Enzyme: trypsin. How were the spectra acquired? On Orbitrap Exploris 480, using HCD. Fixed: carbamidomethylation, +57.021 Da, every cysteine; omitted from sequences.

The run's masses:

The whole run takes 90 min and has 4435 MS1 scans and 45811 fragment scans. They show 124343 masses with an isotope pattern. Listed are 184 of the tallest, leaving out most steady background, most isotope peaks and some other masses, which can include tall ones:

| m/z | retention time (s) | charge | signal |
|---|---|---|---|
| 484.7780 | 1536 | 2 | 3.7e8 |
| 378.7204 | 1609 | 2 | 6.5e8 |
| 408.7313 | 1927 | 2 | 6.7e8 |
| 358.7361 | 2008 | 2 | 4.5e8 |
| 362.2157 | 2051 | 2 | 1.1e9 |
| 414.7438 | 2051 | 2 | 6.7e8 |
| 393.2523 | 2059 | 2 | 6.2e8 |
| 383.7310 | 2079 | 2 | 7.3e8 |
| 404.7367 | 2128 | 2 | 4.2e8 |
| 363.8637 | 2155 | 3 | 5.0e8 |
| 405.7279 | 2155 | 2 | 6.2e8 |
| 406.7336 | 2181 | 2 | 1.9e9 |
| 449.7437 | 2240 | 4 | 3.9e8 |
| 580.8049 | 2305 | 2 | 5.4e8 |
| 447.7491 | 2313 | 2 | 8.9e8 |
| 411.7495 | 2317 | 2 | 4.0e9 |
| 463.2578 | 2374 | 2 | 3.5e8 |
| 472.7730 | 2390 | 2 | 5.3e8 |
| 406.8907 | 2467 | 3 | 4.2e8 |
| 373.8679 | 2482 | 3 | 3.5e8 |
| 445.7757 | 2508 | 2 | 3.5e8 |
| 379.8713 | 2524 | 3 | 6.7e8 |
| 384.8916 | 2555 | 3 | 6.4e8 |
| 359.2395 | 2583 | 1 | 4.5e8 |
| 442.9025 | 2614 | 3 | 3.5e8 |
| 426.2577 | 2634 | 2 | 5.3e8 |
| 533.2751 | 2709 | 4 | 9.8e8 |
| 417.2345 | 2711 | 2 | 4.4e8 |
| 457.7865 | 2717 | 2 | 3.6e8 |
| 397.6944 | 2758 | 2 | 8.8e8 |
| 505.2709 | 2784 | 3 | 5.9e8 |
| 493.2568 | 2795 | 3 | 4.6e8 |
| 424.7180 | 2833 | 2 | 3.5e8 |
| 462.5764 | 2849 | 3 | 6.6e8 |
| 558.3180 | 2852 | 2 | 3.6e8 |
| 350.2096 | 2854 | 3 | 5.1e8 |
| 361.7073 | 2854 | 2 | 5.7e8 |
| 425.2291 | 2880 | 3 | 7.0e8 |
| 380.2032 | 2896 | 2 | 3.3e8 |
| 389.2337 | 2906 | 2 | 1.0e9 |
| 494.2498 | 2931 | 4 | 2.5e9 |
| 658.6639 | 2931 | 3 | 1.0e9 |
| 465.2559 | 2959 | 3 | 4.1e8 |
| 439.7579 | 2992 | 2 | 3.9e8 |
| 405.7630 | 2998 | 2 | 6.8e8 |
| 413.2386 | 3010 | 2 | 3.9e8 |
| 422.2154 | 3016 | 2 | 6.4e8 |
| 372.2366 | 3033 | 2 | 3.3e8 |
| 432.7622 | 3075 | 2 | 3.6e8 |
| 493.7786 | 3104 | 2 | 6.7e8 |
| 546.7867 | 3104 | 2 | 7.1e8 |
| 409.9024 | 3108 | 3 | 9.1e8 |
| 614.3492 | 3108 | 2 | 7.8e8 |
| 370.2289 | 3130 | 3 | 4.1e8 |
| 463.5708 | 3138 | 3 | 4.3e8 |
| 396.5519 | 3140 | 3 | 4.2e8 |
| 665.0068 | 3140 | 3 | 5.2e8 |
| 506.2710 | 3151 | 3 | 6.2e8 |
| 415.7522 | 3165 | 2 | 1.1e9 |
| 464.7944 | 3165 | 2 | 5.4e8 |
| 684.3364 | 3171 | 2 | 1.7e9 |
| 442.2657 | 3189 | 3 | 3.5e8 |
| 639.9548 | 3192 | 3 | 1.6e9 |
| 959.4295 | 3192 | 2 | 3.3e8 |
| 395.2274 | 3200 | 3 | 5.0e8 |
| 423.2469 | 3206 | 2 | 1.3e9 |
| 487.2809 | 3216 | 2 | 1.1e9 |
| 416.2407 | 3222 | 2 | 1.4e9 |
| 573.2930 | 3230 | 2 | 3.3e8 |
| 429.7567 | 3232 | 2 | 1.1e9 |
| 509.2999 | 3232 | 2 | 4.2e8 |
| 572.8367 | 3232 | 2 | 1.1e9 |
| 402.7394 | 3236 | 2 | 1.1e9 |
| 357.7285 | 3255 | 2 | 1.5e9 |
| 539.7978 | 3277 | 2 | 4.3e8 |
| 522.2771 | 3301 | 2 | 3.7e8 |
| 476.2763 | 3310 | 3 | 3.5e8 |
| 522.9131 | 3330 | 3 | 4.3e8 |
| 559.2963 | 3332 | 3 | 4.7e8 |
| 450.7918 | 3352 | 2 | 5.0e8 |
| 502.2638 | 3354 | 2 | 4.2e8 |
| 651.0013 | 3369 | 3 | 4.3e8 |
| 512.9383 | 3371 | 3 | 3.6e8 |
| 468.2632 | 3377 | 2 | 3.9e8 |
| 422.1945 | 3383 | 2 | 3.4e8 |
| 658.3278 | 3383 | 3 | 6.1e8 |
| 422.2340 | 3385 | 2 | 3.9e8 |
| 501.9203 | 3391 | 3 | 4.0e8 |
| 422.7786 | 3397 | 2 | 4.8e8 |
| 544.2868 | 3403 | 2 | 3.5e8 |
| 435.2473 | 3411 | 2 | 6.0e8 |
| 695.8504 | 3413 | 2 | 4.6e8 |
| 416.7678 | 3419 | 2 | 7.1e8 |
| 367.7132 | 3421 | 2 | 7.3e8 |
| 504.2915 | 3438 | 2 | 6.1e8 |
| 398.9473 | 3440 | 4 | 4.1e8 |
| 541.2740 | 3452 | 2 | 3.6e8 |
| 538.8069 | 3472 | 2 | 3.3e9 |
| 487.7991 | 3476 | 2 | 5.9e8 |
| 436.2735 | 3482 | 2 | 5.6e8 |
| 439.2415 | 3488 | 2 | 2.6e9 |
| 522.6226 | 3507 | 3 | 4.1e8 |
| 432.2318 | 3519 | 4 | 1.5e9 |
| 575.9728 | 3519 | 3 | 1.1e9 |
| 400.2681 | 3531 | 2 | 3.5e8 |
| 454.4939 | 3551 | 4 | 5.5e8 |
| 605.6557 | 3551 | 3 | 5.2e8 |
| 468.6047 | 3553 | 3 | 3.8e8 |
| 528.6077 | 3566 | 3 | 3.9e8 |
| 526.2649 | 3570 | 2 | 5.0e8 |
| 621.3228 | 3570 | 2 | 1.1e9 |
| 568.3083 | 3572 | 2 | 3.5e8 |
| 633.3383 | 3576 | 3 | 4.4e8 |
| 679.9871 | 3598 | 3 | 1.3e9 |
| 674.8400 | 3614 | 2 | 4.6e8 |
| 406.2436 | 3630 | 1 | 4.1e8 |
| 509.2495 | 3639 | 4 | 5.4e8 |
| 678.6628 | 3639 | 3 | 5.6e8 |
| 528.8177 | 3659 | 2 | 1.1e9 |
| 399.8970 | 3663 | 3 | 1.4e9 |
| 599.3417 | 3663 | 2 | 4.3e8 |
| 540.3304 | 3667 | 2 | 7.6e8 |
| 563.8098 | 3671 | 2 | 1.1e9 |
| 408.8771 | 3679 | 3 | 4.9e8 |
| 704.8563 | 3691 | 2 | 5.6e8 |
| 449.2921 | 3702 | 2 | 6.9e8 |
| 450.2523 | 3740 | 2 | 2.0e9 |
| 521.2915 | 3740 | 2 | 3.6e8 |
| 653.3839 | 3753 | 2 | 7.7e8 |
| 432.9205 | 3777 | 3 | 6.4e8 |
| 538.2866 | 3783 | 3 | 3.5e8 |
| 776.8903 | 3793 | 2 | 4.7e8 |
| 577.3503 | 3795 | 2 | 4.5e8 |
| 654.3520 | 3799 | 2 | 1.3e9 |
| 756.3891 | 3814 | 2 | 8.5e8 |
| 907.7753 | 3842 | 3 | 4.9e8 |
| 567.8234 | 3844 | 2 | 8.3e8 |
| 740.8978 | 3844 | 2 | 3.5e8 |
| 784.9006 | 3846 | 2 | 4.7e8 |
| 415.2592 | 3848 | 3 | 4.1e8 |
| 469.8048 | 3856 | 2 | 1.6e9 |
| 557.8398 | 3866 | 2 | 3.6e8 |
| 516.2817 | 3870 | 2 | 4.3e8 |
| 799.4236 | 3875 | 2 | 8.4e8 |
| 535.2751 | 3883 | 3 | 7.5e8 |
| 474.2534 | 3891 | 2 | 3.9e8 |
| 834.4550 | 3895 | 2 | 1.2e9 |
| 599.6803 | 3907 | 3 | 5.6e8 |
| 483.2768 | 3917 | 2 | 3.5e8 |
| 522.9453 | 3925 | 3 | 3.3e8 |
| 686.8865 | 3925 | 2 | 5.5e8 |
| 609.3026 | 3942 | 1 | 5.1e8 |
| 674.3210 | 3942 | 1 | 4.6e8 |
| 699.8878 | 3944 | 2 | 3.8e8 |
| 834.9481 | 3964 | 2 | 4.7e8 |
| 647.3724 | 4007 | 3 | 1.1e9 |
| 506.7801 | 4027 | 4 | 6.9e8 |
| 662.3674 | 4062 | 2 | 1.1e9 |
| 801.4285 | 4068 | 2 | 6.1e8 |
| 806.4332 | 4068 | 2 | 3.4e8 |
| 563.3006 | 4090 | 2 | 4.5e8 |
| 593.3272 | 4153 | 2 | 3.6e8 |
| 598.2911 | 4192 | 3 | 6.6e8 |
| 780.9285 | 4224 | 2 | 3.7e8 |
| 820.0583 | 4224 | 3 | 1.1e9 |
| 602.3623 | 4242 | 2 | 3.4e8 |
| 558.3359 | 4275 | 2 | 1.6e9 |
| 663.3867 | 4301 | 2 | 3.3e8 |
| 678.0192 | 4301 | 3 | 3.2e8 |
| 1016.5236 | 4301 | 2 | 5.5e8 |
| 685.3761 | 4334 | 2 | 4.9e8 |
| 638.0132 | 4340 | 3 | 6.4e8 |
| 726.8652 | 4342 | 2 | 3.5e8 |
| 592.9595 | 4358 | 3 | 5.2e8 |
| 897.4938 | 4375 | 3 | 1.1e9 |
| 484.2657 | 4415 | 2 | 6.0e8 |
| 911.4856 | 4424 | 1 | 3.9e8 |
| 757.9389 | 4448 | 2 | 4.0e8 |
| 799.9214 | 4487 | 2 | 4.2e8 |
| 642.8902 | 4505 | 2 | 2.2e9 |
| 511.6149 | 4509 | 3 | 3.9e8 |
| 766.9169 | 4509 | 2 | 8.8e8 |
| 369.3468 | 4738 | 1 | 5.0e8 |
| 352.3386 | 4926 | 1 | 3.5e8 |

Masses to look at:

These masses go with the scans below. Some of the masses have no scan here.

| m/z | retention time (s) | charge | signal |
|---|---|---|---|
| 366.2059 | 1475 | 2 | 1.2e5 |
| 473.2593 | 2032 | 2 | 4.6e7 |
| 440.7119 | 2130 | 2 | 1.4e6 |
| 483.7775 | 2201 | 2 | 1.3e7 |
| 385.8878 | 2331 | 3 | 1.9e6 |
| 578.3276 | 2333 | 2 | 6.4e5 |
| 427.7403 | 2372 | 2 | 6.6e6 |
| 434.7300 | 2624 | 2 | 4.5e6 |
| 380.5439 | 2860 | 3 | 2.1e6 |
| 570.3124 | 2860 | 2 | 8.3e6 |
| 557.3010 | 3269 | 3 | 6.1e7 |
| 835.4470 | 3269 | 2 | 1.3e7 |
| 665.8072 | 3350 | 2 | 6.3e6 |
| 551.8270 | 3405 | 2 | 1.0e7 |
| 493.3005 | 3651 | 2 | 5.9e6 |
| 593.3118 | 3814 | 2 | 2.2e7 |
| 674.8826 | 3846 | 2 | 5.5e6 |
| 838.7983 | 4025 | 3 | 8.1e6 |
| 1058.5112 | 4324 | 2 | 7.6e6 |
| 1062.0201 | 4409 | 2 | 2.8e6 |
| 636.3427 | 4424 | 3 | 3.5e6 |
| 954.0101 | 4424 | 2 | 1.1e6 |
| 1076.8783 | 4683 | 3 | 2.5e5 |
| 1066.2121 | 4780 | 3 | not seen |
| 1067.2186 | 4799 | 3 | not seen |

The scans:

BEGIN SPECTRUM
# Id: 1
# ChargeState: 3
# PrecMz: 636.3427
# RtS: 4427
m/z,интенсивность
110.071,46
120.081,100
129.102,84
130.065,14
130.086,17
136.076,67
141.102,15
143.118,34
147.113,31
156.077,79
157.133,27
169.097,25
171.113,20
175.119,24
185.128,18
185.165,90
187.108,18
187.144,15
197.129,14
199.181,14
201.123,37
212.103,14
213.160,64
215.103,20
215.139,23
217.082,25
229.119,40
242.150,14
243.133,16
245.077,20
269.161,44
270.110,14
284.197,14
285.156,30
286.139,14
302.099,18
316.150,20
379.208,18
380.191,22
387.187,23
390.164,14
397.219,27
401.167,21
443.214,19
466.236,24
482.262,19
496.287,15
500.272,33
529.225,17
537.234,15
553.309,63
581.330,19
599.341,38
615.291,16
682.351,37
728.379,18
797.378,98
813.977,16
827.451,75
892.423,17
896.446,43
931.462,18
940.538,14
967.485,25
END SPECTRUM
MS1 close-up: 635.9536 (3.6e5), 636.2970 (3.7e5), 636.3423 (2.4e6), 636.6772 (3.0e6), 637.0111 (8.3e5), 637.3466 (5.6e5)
Assignment: VLASEVLDLAVDEGVQIH - 0.99
Fragment annotation: 110.071: immonium H, 143.118: internal AV-28, 156.077: y1, 157.133: internal LA-28, 171.113: internal AV, 185.128: internal LA, 185.165: a2, 187.108: internal VD-28, 201.123: internal EV-28, 213.160: b2, 215.103: internal VD, 217.082: internal SE, 229.119: internal EV, 242.150: internal QI, 245.077: internal DE, 269.161: y2, 284.197: b3, 285.156: internal GVQ, 286.139: internal AVD, 302.099: internal DEG, 316.150: internal SEV, 379.208: y3-18, 380.191: y3-17, 387.187: internal ASEV, 397.219: y3, 401.167: internal VDEG, 482.262: b5-18, 496.287: y4, 500.272: b5, 553.309: y5, 581.330: b6-18, 599.341: b6, 682.351: y6, 797.378: y7, 827.451: b8, 896.446: y8, 940.538: b9, 967.485: y9

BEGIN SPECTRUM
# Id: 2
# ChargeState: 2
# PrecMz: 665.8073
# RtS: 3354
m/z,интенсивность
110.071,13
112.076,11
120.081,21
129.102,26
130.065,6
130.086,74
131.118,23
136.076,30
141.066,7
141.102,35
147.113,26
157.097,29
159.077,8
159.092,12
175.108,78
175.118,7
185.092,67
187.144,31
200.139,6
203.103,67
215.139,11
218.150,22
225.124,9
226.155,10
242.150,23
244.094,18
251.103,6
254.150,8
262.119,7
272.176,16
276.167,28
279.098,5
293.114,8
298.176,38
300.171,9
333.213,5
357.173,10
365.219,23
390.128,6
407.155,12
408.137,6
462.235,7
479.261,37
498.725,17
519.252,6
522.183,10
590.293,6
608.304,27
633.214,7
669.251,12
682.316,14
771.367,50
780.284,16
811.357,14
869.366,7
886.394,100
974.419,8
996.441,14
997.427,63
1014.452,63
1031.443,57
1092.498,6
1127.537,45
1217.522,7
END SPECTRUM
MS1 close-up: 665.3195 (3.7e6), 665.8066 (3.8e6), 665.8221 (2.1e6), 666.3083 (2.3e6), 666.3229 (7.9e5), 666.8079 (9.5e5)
Assignment: IWGYEYAGDTR - 0.90
Fragment annotation: 136.076: immonium Y, 159.092: immonium W, 175.118: y1, 272.176: a2, 276.167: y2, 300.171: b2, 519.252: y5, 682.316: y6, 811.357: y7, 974.419: y8, 1031.443: y9, 1217.522: y10

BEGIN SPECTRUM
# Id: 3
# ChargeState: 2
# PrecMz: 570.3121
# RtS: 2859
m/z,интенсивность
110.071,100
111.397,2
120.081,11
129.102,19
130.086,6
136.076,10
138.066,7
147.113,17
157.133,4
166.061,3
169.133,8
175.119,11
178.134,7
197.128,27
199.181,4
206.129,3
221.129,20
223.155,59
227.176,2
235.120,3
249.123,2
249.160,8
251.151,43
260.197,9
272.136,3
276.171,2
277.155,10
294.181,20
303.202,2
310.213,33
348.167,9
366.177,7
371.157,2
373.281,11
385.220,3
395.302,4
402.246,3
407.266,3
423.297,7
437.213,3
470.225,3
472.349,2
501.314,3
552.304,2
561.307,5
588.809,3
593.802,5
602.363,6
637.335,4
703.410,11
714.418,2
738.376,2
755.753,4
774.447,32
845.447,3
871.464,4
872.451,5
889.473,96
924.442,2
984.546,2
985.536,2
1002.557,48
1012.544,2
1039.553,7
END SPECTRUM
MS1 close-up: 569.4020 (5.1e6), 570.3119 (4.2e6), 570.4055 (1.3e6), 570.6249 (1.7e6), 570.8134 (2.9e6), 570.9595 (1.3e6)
Assignment: HLDATTVLNR - 0.99
Fragment annotation: 110.071: immonium H, 175.119: y1, 223.155: a2, 251.151: b2, 272.136: y2-17, 348.167: b3-18, 366.177: b3, 385.220: y3-17, 402.246: y3, 437.213: b4, 501.314: y4, 561.307: p-18^2+, 602.363: y5, 703.410: y6, 738.376: b7, 774.447: y7, 871.464: y8-18, 872.451: y8-17, 889.473: y8, 984.546: y9-18, 985.536: y9-17, 1002.557: y9

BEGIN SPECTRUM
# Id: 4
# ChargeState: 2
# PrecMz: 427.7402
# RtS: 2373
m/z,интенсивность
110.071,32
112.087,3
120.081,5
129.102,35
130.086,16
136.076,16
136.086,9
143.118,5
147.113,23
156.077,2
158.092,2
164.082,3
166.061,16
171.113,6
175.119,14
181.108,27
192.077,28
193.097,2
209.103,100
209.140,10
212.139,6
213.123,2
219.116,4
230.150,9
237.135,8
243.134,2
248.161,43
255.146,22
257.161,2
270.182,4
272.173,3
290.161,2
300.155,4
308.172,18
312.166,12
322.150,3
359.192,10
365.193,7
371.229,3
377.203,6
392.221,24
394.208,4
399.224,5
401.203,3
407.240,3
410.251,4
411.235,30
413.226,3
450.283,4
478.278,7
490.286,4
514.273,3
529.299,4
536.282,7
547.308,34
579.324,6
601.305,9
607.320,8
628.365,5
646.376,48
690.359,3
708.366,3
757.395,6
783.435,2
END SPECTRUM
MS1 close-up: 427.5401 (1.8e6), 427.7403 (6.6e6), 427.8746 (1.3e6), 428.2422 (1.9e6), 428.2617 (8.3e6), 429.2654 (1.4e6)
Assignment: AHVGLETK - 0.99
Fragment annotation: 110.071: immonium H, 129.102: y1-18, 130.086: y1-17, 143.118: internal GL-28, 147.113: y1, 171.113: internal GL, 181.108: a2, 209.103: b2, 230.150: y2-18, 237.135: y4-17^2+, 243.134: internal LE, 248.161: y2, 270.182: internal VGL, 290.161: b3-18, 300.155: internal GLE, 308.172: b3, 359.192: y3-18, 365.193: b4, 377.203: y3, 392.221: y7^2+, 399.224: internal VGLE, 401.203: internal GLET, 407.240: internal HVGL, 450.283: a5, 478.278: b5, 490.286: y4, 529.299: y5-18, 547.308: y5, 579.324: a6, 607.320: b6, 628.365: y6-18, 646.376: y6, 690.359: b7-18, 708.366: b7, 783.435: y7

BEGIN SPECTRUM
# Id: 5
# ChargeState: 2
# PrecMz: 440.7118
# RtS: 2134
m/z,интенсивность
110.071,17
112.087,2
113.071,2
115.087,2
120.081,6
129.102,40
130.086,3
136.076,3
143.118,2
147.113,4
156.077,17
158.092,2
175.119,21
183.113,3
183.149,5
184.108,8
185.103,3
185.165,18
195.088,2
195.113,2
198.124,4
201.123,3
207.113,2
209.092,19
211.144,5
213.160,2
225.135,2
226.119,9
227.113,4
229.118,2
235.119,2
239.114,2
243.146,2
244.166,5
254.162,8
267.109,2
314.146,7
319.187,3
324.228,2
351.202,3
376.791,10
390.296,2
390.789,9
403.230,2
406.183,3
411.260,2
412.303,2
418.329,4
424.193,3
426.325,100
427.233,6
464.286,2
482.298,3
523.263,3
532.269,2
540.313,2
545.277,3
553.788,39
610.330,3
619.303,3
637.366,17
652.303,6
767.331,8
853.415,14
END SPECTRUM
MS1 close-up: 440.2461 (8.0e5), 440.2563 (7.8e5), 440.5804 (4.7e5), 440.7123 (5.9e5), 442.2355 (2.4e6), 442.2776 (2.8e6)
Assignment: LDEYNAR - 0.90
Fragment annotation: 112.087: immonium R-17, 136.076: immonium Y, 158.092: y1-17, 175.119: y1, 201.123: a2, 229.118: b2, 523.263: y4, 652.303: y5, 767.331: y6

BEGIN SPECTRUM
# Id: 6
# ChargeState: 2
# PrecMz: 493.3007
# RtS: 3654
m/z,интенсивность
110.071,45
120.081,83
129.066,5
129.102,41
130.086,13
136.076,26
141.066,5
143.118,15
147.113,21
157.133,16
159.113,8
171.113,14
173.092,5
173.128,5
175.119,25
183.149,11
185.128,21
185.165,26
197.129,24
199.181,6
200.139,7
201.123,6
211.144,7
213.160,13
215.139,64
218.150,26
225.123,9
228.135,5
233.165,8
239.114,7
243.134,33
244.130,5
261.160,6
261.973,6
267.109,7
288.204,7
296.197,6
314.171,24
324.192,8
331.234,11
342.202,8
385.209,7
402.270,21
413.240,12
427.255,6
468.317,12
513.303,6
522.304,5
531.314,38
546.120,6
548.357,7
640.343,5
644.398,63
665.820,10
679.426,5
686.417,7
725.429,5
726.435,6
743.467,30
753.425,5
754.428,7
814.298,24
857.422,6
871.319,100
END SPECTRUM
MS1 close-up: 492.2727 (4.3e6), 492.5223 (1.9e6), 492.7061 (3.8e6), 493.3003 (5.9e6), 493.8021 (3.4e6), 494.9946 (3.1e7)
Assignment: ELVLEAIAK - 0.99
Fragment annotation: 129.102: y1-18, 130.086: y1-17, 147.113: y1, 200.139: y2-18, 201.123: y2-17, 215.139: a2, 218.150: y2, 225.123: b2-18, 243.134: b2, 314.171: internal LEA, 324.192: b3-18, 331.234: y3, 342.202: b3, 385.209: internal EAIA, 402.270: y4, 413.240: internal VLEA, 427.255: internal LEAI, 513.303: y5-18, 531.314: y5, 644.398: y6, 726.435: y7-17, 743.467: y7

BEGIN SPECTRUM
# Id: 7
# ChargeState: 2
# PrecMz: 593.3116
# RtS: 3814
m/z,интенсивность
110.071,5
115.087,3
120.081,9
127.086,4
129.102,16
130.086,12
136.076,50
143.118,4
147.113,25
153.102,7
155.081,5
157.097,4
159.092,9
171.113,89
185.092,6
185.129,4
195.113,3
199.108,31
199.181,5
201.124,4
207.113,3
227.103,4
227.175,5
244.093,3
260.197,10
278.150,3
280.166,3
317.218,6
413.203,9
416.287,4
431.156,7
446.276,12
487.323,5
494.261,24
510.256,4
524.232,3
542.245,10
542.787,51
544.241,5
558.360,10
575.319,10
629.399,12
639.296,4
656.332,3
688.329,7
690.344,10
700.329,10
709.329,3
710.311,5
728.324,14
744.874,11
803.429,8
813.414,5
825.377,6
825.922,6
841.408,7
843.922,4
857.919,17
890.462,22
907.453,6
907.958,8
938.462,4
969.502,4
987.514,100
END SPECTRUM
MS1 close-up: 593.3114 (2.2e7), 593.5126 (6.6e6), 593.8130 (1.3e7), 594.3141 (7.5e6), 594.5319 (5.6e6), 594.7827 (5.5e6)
Assignment: TPPSIDEWLK - 0.99
Fragment annotation: 129.102: y1-18, 130.086: y1-17, 147.113: y1, 157.097: internal PS-28, 159.092: immonium W, 171.113: a2, 185.092: internal PS, 195.113: internal PP, 199.108: b2, 201.124: internal SI, 260.197: y2, 278.150: b3-18, 413.203: internal PSID, 431.156: internal DEW, 446.276: y3, 494.261: y8^2+, 510.256: internal PPSID, 542.245: internal PSIDE, 542.787: y9^2+, 544.241: internal IDEW, 575.319: y4, 639.296: internal PPSIDE, 690.344: y5, 728.324: internal PSIDEW, 803.429: y6, 890.462: y7, 969.502: y8-18, 987.514: y8
Probable second peptide in the scan: ILQM(ox)HANHREEIPEVYAGDIAAAVGLK/5 at m/z 593.11, with 227.175: b2, 317.218: y3, 416.287: y4, 487.323: y5, 558.360: y6, 629.399: y7

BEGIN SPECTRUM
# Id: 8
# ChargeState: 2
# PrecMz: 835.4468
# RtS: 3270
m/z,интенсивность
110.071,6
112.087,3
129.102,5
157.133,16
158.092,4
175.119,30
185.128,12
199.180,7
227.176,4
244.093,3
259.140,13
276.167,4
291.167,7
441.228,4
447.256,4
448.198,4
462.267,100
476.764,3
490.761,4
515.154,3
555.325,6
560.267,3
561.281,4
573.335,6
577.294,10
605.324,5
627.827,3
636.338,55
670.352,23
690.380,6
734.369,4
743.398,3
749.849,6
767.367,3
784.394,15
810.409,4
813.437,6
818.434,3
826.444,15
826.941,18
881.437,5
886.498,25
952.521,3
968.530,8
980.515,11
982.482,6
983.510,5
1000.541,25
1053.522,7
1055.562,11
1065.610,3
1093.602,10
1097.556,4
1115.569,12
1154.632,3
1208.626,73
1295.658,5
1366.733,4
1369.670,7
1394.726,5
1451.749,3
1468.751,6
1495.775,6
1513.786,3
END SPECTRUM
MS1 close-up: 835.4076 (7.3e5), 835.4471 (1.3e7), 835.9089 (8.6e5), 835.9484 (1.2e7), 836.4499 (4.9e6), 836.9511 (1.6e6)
Assignment: AIVDRDNPVIDSVTR - 0.99
Fragment annotation: 112.087: immonium R-17, 157.133: a2, 158.092: y1-17, 175.119: y1, 185.128: b2, 259.140: y2-17, 276.167: y2, 441.228: b8^2+, 462.267: y4, 490.761: b9^2+, 555.325: b5, 560.267: y5-17, 577.294: y5, 627.827: y11-17^2+, 636.338: y11^2+, 670.352: b6, 690.380: y6, 767.367: b7-17, 784.394: b7, 826.444: p-18^2+, 826.941: p-17^2+, 886.498: y8, 952.521: a9, 980.515: b9, 983.510: y9-17, 1000.541: y9, 1065.610: a10, 1093.602: b10, 1097.556: y10-18, 1115.569: y10, 1208.626: b11, 1295.658: b12, 1366.733: a13, 1369.670: y12-17, 1394.726: b13, 1468.751: y13-17, 1495.775: b14

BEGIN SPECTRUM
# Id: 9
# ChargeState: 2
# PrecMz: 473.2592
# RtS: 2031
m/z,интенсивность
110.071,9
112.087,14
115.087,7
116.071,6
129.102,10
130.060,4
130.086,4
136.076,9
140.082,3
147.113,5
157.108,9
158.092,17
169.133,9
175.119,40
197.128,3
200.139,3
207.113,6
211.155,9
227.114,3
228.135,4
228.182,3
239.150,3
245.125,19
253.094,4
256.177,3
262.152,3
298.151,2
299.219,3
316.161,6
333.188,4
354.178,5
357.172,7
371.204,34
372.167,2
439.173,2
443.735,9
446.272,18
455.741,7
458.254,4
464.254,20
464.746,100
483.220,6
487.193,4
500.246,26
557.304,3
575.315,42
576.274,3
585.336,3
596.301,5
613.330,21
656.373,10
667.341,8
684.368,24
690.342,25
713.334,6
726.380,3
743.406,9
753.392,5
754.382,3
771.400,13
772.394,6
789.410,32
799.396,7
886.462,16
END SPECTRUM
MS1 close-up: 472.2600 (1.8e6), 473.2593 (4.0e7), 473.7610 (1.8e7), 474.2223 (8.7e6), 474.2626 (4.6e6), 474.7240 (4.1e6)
Assignment: RVDELASR - 0.99
Fragment annotation: 112.087: immonium R-17, 157.108: y1-18, 158.092: y1-17, 175.119: y1, 228.182: a2, 239.150: b2-17, 245.125: y2-17, 256.177: b2, 262.152: y2, 316.161: y3-17, 333.188: y3, 354.178: b3-17, 371.204: b3, 446.272: y4, 464.254: p-18^2+, 464.746: p-17^2+, 483.220: b4-17, 500.246: b4, 557.304: y5-18, 575.315: y5, 585.336: a5, 596.301: b5-17, 613.330: b5, 656.373: a6, 667.341: b6-17, 684.368: b6, 690.342: y6, 743.406: a7, 753.392: b7-18, 771.400: b7, 789.410: y7
Probable second peptide in the scan: AYHDWQK/2 at m/z 474.22, with 147.113: y1, 372.167: b3, 487.193: b4, 576.274: y4, 713.334: y5

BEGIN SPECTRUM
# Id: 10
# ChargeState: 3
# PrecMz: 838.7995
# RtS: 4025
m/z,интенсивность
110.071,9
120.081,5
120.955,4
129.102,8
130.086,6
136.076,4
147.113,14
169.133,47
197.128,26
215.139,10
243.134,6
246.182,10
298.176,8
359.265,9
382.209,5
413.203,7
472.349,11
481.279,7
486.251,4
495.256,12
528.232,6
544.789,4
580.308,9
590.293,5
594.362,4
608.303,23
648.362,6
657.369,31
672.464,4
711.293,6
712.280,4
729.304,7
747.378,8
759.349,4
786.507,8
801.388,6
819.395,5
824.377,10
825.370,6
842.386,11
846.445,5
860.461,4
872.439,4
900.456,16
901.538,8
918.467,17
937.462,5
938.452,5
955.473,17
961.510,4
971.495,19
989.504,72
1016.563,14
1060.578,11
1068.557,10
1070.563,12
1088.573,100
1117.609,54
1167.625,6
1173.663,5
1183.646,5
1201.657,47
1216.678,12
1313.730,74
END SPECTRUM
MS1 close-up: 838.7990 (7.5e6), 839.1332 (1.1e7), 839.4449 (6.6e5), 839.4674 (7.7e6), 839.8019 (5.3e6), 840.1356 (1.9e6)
Assignment: EIVEHPGGVAVIPVTDDNSIILVK - 0.99
Fragment annotation: 110.071: immonium H, 129.102: y1-18, 130.086: y1-17, 147.113: y1, 169.133: internal PV-28, 197.128: internal PV, 215.139: a2, 243.134: b2, 246.182: y2, 298.176: internal PVT, 359.265: y3, 382.209: internal PGGVA, 413.203: internal PVTD, 472.349: y4, 481.279: internal PGGVAV, 486.251: b10-18^2+, 495.256: b10^2+, 528.232: internal PVTDD, 544.789: b11^2+, 580.308: a5, 590.293: b5-18, 608.303: b5, 648.362: y12-18^2+, 657.369: y12^2+, 672.464: y6, 786.507: y7, 801.388: b8-18, 819.395: b8, 900.456: b9-18, 901.538: y8, 918.467: b9, 961.510: a10, 971.495: b10-18, 989.504: b10, 1016.563: y9, 1060.578: a11, 1070.563: b11-18, 1088.573: b11, 1117.609: y10, 1173.663: a12, 1183.646: b12-18, 1201.657: b12, 1216.678: y11, 1313.730: y12

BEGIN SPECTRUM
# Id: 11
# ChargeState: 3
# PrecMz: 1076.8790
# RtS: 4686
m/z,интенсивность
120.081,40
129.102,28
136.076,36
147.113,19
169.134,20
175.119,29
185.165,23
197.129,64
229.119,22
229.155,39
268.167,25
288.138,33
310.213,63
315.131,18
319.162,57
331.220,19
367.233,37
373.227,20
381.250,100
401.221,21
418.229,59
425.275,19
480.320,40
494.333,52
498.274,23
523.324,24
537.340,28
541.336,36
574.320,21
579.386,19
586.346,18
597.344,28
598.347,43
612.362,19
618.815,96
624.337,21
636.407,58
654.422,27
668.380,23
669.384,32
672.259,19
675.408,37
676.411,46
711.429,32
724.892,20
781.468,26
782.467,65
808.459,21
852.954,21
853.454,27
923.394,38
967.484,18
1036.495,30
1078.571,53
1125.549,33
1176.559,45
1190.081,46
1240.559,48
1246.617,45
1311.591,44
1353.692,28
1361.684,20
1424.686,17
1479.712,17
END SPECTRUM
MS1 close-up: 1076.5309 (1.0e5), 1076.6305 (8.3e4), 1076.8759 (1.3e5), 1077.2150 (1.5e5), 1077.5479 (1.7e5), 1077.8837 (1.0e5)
Assignment: LVPGLVQEALDAGNAAGDILAGM(ox)IDSM(ox)GVVGDK - 0.90
Fragment annotation: 129.102: y1-18, 147.113: y1, 185.165: a2, 268.167: internal PGL, 310.213: b3, 315.131: internal AAGD, 319.162: y3, 367.233: b4, 418.229: y4, 480.320: b5, 574.320: y6, 579.386: b6, 624.337: internal PGLVQE, 1036.495: y10, 1176.559: y12-64, 1240.559: y12, 1311.591: y13, 1424.686: y14

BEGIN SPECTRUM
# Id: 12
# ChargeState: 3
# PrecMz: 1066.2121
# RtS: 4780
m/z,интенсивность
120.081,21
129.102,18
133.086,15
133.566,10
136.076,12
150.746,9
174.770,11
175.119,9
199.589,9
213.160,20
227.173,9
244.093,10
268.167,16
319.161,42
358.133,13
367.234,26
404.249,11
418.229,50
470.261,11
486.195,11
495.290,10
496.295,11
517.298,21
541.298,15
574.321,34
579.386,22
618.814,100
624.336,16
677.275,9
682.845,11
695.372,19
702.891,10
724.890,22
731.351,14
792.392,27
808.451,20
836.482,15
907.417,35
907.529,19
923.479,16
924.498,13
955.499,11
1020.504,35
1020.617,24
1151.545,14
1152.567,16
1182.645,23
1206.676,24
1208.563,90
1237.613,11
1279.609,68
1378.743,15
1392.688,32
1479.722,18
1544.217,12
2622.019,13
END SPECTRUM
Relative to scan 11, the neutral mass is about 32.00 Da lighter. Recurring here: that scan's b4, b6, y3, y4 and y6. Shifted by that mass: that scan's y12 to 1208.563, y13 to 1279.609, y14 to 1392.688.
Assignment: LVPGLVQEALDAGNAAGDILAGMIDSMGVVGDK - 0.99
Fragment annotation: 129.102: y1-18, 213.160: b2, 244.093: internal DAG, 268.167: internal PGL, 319.161: y3, 358.133: internal DAGN, 367.234: b4, 418.229: y4, 470.261: internal LVQE, 495.290: internal PGLVQ, 517.298: y5, 574.321: y6, 579.386: b6, 624.336: internal PGLVQE, 792.392: y8, 836.482: b8, 907.417: y9, 907.529: b9, 1020.504: y10, 1020.617: b10, 1151.545: y11, 1206.676: b12, 1208.563: y12, 1279.609: y13, 1392.688: y14

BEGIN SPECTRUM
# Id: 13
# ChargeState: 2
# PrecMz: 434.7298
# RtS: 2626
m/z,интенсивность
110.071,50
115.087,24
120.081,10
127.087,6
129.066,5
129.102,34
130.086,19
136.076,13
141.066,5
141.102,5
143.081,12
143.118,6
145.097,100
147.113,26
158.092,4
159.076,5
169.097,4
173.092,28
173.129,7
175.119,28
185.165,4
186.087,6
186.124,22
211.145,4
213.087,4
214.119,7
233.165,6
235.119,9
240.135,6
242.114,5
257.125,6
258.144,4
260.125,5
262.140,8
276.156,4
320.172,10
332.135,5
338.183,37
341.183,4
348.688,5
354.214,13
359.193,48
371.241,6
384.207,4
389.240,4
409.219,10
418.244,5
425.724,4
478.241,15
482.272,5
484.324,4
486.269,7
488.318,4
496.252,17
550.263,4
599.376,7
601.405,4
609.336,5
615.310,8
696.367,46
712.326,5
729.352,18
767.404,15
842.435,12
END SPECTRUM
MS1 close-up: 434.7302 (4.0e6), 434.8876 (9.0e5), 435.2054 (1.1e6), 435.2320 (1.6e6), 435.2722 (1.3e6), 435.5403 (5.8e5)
Assignment: TASIHPDK - 0.99
Fragment annotation: 110.071: immonium H, 129.102: y1-18, 130.086: y1-17, 141.066: internal AS-18, 145.097: a2, 147.113: y1, 159.076: internal AS, 173.092: b2, 213.087: internal PD, 235.119: internal HP, 242.114: b3-18, 260.125: b3, 262.140: y2, 320.172: internal SIH-18, 338.183: internal SIH, 341.183: y3-18, 348.688: y6^2+, 359.193: y3, 384.207: y7^2+, 409.219: internal ASIH, 425.724: p-18^2+, 478.241: y4-18, 496.252: y4, 609.336: y5, 696.367: y6, 767.404: y7

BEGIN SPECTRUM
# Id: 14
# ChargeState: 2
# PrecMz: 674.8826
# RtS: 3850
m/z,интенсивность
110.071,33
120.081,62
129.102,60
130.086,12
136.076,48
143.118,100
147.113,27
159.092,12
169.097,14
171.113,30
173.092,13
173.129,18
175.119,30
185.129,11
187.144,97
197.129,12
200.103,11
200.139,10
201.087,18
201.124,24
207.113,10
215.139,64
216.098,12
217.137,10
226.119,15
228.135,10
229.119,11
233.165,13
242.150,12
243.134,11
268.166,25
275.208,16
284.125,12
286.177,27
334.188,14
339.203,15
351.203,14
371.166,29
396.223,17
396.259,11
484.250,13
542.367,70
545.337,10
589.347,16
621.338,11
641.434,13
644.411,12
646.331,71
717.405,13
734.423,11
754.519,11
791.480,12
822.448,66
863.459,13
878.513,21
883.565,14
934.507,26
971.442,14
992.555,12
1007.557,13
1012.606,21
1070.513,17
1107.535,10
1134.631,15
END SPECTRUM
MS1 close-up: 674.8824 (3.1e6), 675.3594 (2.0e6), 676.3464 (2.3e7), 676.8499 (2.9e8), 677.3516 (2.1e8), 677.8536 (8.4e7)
Assignment: TLAAGLPQILHQS - 0.99
Fragment annotation: 110.071: immonium H, 187.144: a2, 197.129: b2-18, 200.103: internal AAG, 215.139: b2, 216.098: y2-18, 242.150: internal AGL, 268.166: b3-18, 286.177: b3, 339.203: b4-18, 371.166: y3, 396.223: b5-18, 484.250: y4, 589.347: internal PQILH, 717.405: internal PQILHQ, 734.423: b8-18, 822.448: y7, 992.555: y9, 1134.631: y11

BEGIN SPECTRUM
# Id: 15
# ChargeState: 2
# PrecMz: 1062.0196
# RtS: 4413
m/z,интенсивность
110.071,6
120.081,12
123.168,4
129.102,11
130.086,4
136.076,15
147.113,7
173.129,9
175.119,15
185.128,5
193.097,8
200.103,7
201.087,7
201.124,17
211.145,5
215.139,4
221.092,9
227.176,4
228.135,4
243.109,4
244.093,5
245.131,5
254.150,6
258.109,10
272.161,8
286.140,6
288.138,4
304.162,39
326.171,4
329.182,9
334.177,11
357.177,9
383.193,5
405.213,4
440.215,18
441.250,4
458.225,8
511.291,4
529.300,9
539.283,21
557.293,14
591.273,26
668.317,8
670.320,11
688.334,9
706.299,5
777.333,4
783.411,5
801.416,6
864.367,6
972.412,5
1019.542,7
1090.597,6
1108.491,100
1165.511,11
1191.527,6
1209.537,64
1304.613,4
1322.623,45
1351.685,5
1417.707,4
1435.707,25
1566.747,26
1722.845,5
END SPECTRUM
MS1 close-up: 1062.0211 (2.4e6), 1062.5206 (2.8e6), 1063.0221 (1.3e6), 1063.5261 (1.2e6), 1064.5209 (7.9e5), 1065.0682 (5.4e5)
Assignment: SLAEGVMLLTPFSADATDER - 0.99
Fragment annotation: 120.081: immonium F, 173.129: a2, 175.119: y1, 185.128: internal LA, 201.087: internal AE, 201.124: b2, 215.139: internal LT, 227.176: internal LL, 245.131: internal ML, 254.150: b3-18, 258.109: internal AEG, 272.161: b3, 286.140: internal EGV, 288.138: internal GVM, 304.162: y2, 357.177: internal AEGV, 383.193: b4-18, 440.215: b5-18, 458.225: b5, 529.300: a6, 539.283: b6-18, 557.293: b6, 591.273: y5, 670.320: b7-18, 688.334: b7, 706.299: y6, 777.333: y7, 783.411: b8-18, 801.416: b8, 864.367: y8, 1108.491: y10, 1191.527: y11-18, 1209.537: y11, 1304.613: y12-18, 1322.623: y12, 1417.707: y13-18, 1435.707: y13, 1566.747: y14, 1722.845: y16

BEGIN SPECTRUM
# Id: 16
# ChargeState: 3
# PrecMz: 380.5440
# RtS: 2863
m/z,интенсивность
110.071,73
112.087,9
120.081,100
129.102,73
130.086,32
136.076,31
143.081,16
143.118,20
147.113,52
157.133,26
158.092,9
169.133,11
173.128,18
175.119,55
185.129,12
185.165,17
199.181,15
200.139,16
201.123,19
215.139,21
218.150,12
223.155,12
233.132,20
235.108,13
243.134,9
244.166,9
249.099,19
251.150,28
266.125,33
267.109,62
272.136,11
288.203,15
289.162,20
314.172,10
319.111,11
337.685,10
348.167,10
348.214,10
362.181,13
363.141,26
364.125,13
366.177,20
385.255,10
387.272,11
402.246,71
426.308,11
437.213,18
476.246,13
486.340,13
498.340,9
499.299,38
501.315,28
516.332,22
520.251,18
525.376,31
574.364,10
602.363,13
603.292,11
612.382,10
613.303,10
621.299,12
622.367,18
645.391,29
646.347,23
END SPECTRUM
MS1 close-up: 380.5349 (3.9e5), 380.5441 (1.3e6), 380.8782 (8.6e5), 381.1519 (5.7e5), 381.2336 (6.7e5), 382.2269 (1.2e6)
The same neutral mass as scan 3, in a different charge state and at about the same time. Shared peaks include that scan's b2, b3, b4, y1, y3, y4 and y5.
Assignment: HLDATTVLNR - 0.99
Fragment annotation: 110.071: immonium H, 112.087: immonium R-17, 158.092: y1-17, 175.119: y1, 223.155: a2, 251.150: b2, 272.136: y2-17, 289.162: y2, 348.167: b3-18, 366.177: b3, 402.246: y3, 437.213: b4, 501.315: y4, 520.251: b5-18, 602.363: y5, 621.299: b6-18

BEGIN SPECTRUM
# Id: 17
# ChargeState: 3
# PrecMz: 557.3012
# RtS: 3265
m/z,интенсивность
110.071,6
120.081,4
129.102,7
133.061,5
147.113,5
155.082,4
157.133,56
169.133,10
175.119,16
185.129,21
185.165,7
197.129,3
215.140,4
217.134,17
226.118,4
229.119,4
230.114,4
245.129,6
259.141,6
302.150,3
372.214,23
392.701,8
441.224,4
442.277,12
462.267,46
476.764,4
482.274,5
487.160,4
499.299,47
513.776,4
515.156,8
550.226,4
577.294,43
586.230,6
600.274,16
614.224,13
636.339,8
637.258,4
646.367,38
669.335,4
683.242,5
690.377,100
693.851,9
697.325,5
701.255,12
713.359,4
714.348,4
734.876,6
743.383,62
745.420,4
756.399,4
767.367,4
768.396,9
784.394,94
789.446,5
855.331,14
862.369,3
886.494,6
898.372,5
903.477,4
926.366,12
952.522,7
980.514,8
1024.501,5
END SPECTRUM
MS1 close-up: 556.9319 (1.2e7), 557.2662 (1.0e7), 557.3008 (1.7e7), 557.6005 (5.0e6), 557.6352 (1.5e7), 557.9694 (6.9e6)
Same neutral mass as scan 8, at another charge and at about the same time. Recurring here: scan 8's b8^2+, b9, y1, y4, y5, y6, y8 and y11^2+.
Assignment: AIVDRDNPVIDSVTR - 0.99
Fragment annotation: 157.133: a2, 169.133: internal PV-28, 175.119: y1, 185.129: b2, 197.129: internal PV, 229.119: internal ID, 259.141: y2-17, 392.701: b7^2+, 441.224: b8^2+, 462.267: y4, 577.294: y5, 636.339: y11^2+, 690.377: y6, 693.851: y12^2+, 734.876: y13-17^2+, 743.383: y13^2+, 756.399: a7, 767.367: b7-17, 784.394: b7, 789.446: y7, 886.494: y8, 952.522: a9, 980.514: b9
Probable second peptide in the scan: DM(ox)DHVSPGAPFGPGIR/3 at m/z 556.93, with 442.277: y4, 499.299: y5, 515.156: b4, 614.224: b5, 646.367: y6, 701.255: b6, 855.331: b8, 926.366: b9

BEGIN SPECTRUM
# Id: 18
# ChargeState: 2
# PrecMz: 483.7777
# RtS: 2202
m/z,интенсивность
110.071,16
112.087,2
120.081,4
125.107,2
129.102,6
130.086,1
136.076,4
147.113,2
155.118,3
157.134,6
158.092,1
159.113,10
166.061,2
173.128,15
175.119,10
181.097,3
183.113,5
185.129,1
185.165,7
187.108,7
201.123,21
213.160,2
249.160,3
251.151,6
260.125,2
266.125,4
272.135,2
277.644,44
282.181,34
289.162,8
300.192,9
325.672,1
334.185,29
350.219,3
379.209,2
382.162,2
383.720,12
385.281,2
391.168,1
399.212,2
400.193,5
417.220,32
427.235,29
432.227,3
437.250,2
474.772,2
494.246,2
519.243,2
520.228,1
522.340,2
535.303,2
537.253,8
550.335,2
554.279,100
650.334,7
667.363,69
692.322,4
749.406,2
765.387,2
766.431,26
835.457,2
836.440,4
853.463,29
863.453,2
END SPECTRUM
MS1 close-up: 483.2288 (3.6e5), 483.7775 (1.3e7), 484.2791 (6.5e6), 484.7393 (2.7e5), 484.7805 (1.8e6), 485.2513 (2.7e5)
Assignment: LSVIHQNR - 0.99
Fragment annotation: 110.071: immonium H, 112.087: immonium R-17, 158.092: y1-17, 159.113: internal SV-28, 173.128: a2, 175.119: y1, 183.113: b2-18, 185.165: internal VI-28, 187.108: internal SV, 201.123: b2, 213.160: internal VI, 251.151: internal IH, 266.125: internal HQ, 272.135: y2-17, 277.644: y4^2+, 282.181: b3-18, 289.162: y2, 300.192: b3, 325.672: y5-17^2+, 334.185: y5^2+, 350.219: internal VIH, 379.209: internal IHQ, 383.720: y6^2+, 399.212: y3-18, 400.193: y3-17, 417.220: y3, 427.235: y7^2+, 437.250: internal SVIH, 474.772: p-18^2+, 522.340: a5, 537.253: y4-17, 550.335: b5, 554.279: y4, 650.334: y5-17, 667.363: y5, 749.406: y6-17, 766.431: y6, 835.457: y7-18, 836.440: y7-17, 853.463: y7

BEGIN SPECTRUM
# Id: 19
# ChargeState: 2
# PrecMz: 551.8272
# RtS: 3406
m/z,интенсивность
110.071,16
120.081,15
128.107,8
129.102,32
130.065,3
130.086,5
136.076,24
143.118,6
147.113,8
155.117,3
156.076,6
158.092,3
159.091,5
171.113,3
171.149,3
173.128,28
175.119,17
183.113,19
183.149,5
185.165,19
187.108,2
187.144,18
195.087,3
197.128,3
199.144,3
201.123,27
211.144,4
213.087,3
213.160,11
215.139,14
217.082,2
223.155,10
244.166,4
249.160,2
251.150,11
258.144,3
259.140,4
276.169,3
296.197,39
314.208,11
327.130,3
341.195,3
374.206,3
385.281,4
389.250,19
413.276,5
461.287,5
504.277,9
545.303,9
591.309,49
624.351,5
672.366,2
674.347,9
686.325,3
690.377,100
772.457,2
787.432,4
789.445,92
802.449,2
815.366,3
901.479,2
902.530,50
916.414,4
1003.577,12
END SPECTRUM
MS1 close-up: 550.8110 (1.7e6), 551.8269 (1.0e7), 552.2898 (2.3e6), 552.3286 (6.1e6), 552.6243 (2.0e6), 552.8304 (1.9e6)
Assignment: VTIVVSDITR - 0.99
Fragment annotation: 158.092: y1-17, 171.149: internal VV-28, 173.128: a2, 175.119: y1, 183.113: b2-18, 185.165: internal IV-28, 187.108: internal VS, 187.144: internal TI-28, 197.128: internal TI-18, 199.144: internal VV, 201.123: b2, 213.160: internal IV, 215.139: internal TI, 259.140: y2-17, 276.169: y2, 296.197: b3-18, 314.208: b3, 385.281: a4, 389.250: y3, 413.276: b4, 504.277: y4, 591.309: y5, 672.366: y6-18, 690.377: y6, 789.445: y7, 902.530: y8, 1003.577: y9
Probable second peptide in the scan: HIPIYITEDMVGHK/3 at m/z 551.62, with 147.113: y1, 251.150: b2, 341.195: y3, 461.287: b4, 624.351: b5, 686.325: y6, 815.366: y7, 916.414: y8

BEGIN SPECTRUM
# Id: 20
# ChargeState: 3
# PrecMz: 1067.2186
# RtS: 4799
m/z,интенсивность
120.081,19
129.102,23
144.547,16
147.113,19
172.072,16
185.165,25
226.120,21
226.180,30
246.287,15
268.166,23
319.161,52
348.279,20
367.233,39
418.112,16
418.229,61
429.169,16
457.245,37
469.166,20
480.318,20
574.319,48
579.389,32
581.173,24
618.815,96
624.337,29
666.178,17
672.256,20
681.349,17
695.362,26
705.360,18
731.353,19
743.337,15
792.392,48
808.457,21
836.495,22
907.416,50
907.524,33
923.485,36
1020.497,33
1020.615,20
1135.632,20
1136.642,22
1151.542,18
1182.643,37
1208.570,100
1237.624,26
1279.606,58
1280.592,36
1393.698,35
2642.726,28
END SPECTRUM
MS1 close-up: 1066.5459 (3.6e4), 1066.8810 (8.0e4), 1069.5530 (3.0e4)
Assignment: LVPGLVQEALDAGNAAGDILAGMIDSMGVVGDK via the M+3 peak - 0.98
Fragment annotation: 129.102: y1-18, 147.113: y1, 172.072: internal GN, 185.165: a2, 268.166: internal PGL, 319.161: y3, 367.233: b4, 418.229: y4, 480.318: b5, 574.319: y6, 579.389: b6, 624.337: internal PGLVQE, 705.360: y7, 792.392: y8, 836.495: b8, 907.416: y9, 907.524: b9, 1020.497: y10, 1020.615: b10, 1135.632: b11, 1136.642: b11 M+1, 1151.542: y11, 1208.570: y12, 1279.606: y13

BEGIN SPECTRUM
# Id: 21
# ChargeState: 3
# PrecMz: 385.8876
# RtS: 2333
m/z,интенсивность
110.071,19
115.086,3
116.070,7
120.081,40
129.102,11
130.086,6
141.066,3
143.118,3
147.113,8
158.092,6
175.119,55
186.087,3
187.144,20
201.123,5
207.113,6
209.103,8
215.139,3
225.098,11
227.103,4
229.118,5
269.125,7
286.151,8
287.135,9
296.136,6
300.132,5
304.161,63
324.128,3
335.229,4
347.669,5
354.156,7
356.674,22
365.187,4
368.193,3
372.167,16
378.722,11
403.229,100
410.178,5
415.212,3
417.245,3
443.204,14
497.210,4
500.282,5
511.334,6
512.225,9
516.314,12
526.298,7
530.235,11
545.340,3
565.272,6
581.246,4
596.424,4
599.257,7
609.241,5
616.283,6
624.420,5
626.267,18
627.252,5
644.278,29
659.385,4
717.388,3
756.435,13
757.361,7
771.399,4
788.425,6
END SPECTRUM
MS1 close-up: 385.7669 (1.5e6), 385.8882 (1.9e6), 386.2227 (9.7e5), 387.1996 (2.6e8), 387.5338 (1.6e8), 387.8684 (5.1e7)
Assignment: TLANPNKLER - 0.99
Fragment annotation: 158.092: y1-17, 175.119: y1, 187.144: a2, 215.139: b2, 286.151: y2-18, 287.135: y2-17, 304.161: y2, 378.722: y6^2+, 417.245: y3, 545.340: y4, 659.385: y5, 756.435: y6

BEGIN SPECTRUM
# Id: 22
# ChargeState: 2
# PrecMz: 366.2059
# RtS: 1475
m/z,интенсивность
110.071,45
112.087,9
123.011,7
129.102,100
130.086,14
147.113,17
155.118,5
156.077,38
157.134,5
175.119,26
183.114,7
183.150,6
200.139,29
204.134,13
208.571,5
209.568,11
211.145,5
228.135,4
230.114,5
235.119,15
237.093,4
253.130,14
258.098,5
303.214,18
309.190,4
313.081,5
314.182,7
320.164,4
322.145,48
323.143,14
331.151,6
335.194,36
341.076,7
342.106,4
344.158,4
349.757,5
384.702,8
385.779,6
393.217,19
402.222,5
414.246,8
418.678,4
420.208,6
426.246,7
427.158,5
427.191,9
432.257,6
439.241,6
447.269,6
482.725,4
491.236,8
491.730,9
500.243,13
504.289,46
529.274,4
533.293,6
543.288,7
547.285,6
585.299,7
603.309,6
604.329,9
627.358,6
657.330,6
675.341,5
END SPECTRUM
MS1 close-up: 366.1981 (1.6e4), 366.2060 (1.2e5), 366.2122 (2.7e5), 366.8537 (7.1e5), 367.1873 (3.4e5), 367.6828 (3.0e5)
Assignment: no reliable match

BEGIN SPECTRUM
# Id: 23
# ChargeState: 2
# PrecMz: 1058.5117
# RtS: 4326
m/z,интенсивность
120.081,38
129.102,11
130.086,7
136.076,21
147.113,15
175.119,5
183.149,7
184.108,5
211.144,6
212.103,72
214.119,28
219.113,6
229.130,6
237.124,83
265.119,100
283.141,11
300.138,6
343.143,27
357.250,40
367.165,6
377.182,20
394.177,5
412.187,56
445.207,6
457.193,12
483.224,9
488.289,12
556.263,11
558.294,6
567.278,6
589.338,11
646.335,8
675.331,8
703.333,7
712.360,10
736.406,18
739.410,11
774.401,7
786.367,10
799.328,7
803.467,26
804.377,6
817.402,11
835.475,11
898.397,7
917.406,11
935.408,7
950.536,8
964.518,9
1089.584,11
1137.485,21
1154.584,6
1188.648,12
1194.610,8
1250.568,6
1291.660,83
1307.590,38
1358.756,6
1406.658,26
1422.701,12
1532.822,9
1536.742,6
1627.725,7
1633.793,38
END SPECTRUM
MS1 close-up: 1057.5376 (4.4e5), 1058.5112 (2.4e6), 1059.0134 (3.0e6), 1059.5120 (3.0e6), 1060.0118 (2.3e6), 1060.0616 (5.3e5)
Assignment: TYFAPNMPTEEVFTMPLK - 0.99
Fragment annotation: 120.081: immonium F, 129.102: y1-18, 130.086: y1-17, 136.076: immonium Y, 147.113: y1, 183.149: internal PL-28, 184.108: internal PN-28, 211.144: internal PL, 212.103: internal PN, 219.113: internal FA, 237.124: a2, 265.119: b2, 283.141: internal APN, 343.143: internal PNM, 357.250: y3, 394.177: b3-18, 412.187: b3, 457.193: internal PTEE, 483.224: b4, 488.289: y4, 556.263: internal PTEEV, 589.338: y5, 646.335: y11^2+, 703.333: internal PTEEVF, 736.406: y6, 817.402: y14^2+, 835.475: y7, 964.518: y8, 1194.610: y10, 1291.660: y11, 1422.701: y12, 1536.742: y13, 1633.793: y14

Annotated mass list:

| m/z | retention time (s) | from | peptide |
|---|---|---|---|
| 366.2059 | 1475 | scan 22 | not assigned |
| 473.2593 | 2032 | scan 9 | RVDELASR |
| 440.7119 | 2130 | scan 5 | LDEYNAR |
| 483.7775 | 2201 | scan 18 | LSVIHQNR |
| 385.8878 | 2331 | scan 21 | TLANPNKLER |
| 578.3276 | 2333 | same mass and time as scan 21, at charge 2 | TLANPNKLER |
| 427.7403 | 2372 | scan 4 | AHVGLETK |
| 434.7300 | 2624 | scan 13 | TASIHPDK |
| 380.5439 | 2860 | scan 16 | HLDATTVLNR |
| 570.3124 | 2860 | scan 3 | HLDATTVLNR |
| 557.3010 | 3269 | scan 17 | AIVDRDNPVIDSVTR |
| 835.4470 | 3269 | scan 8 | AIVDRDNPVIDSVTR |
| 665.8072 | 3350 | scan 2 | IWGYEYAGDTR |
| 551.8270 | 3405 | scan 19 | VTIVVSDITR |
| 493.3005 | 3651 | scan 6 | ELVLEAIAK |
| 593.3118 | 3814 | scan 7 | TPPSIDEWLK |
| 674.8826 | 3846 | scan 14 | TLAAGLPQILHQS |
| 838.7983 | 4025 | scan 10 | EIVEHPGGVAVIPVTDDNSIILVK |
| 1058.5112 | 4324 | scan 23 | TYFAPNMPTEEVFTMPLK |
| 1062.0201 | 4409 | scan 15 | SLAEGVMLLTPFSADATDER |
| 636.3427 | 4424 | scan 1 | VLASEVLDLAVDEGVQIH |
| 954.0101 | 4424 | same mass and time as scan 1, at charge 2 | VLASEVLDLAVDEGVQIH |
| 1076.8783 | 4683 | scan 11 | LVPGLVQEALDAGNAAGDILAGM(ox)IDSM(ox)GVVGDK |
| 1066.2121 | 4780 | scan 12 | LVPGLVQEALDAGNAAGDILAGMIDSMGVVGDK |
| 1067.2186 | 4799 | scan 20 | LVPGLVQEALDAGNAAGDILAGMIDSMGVVGDK via the M+3 peak |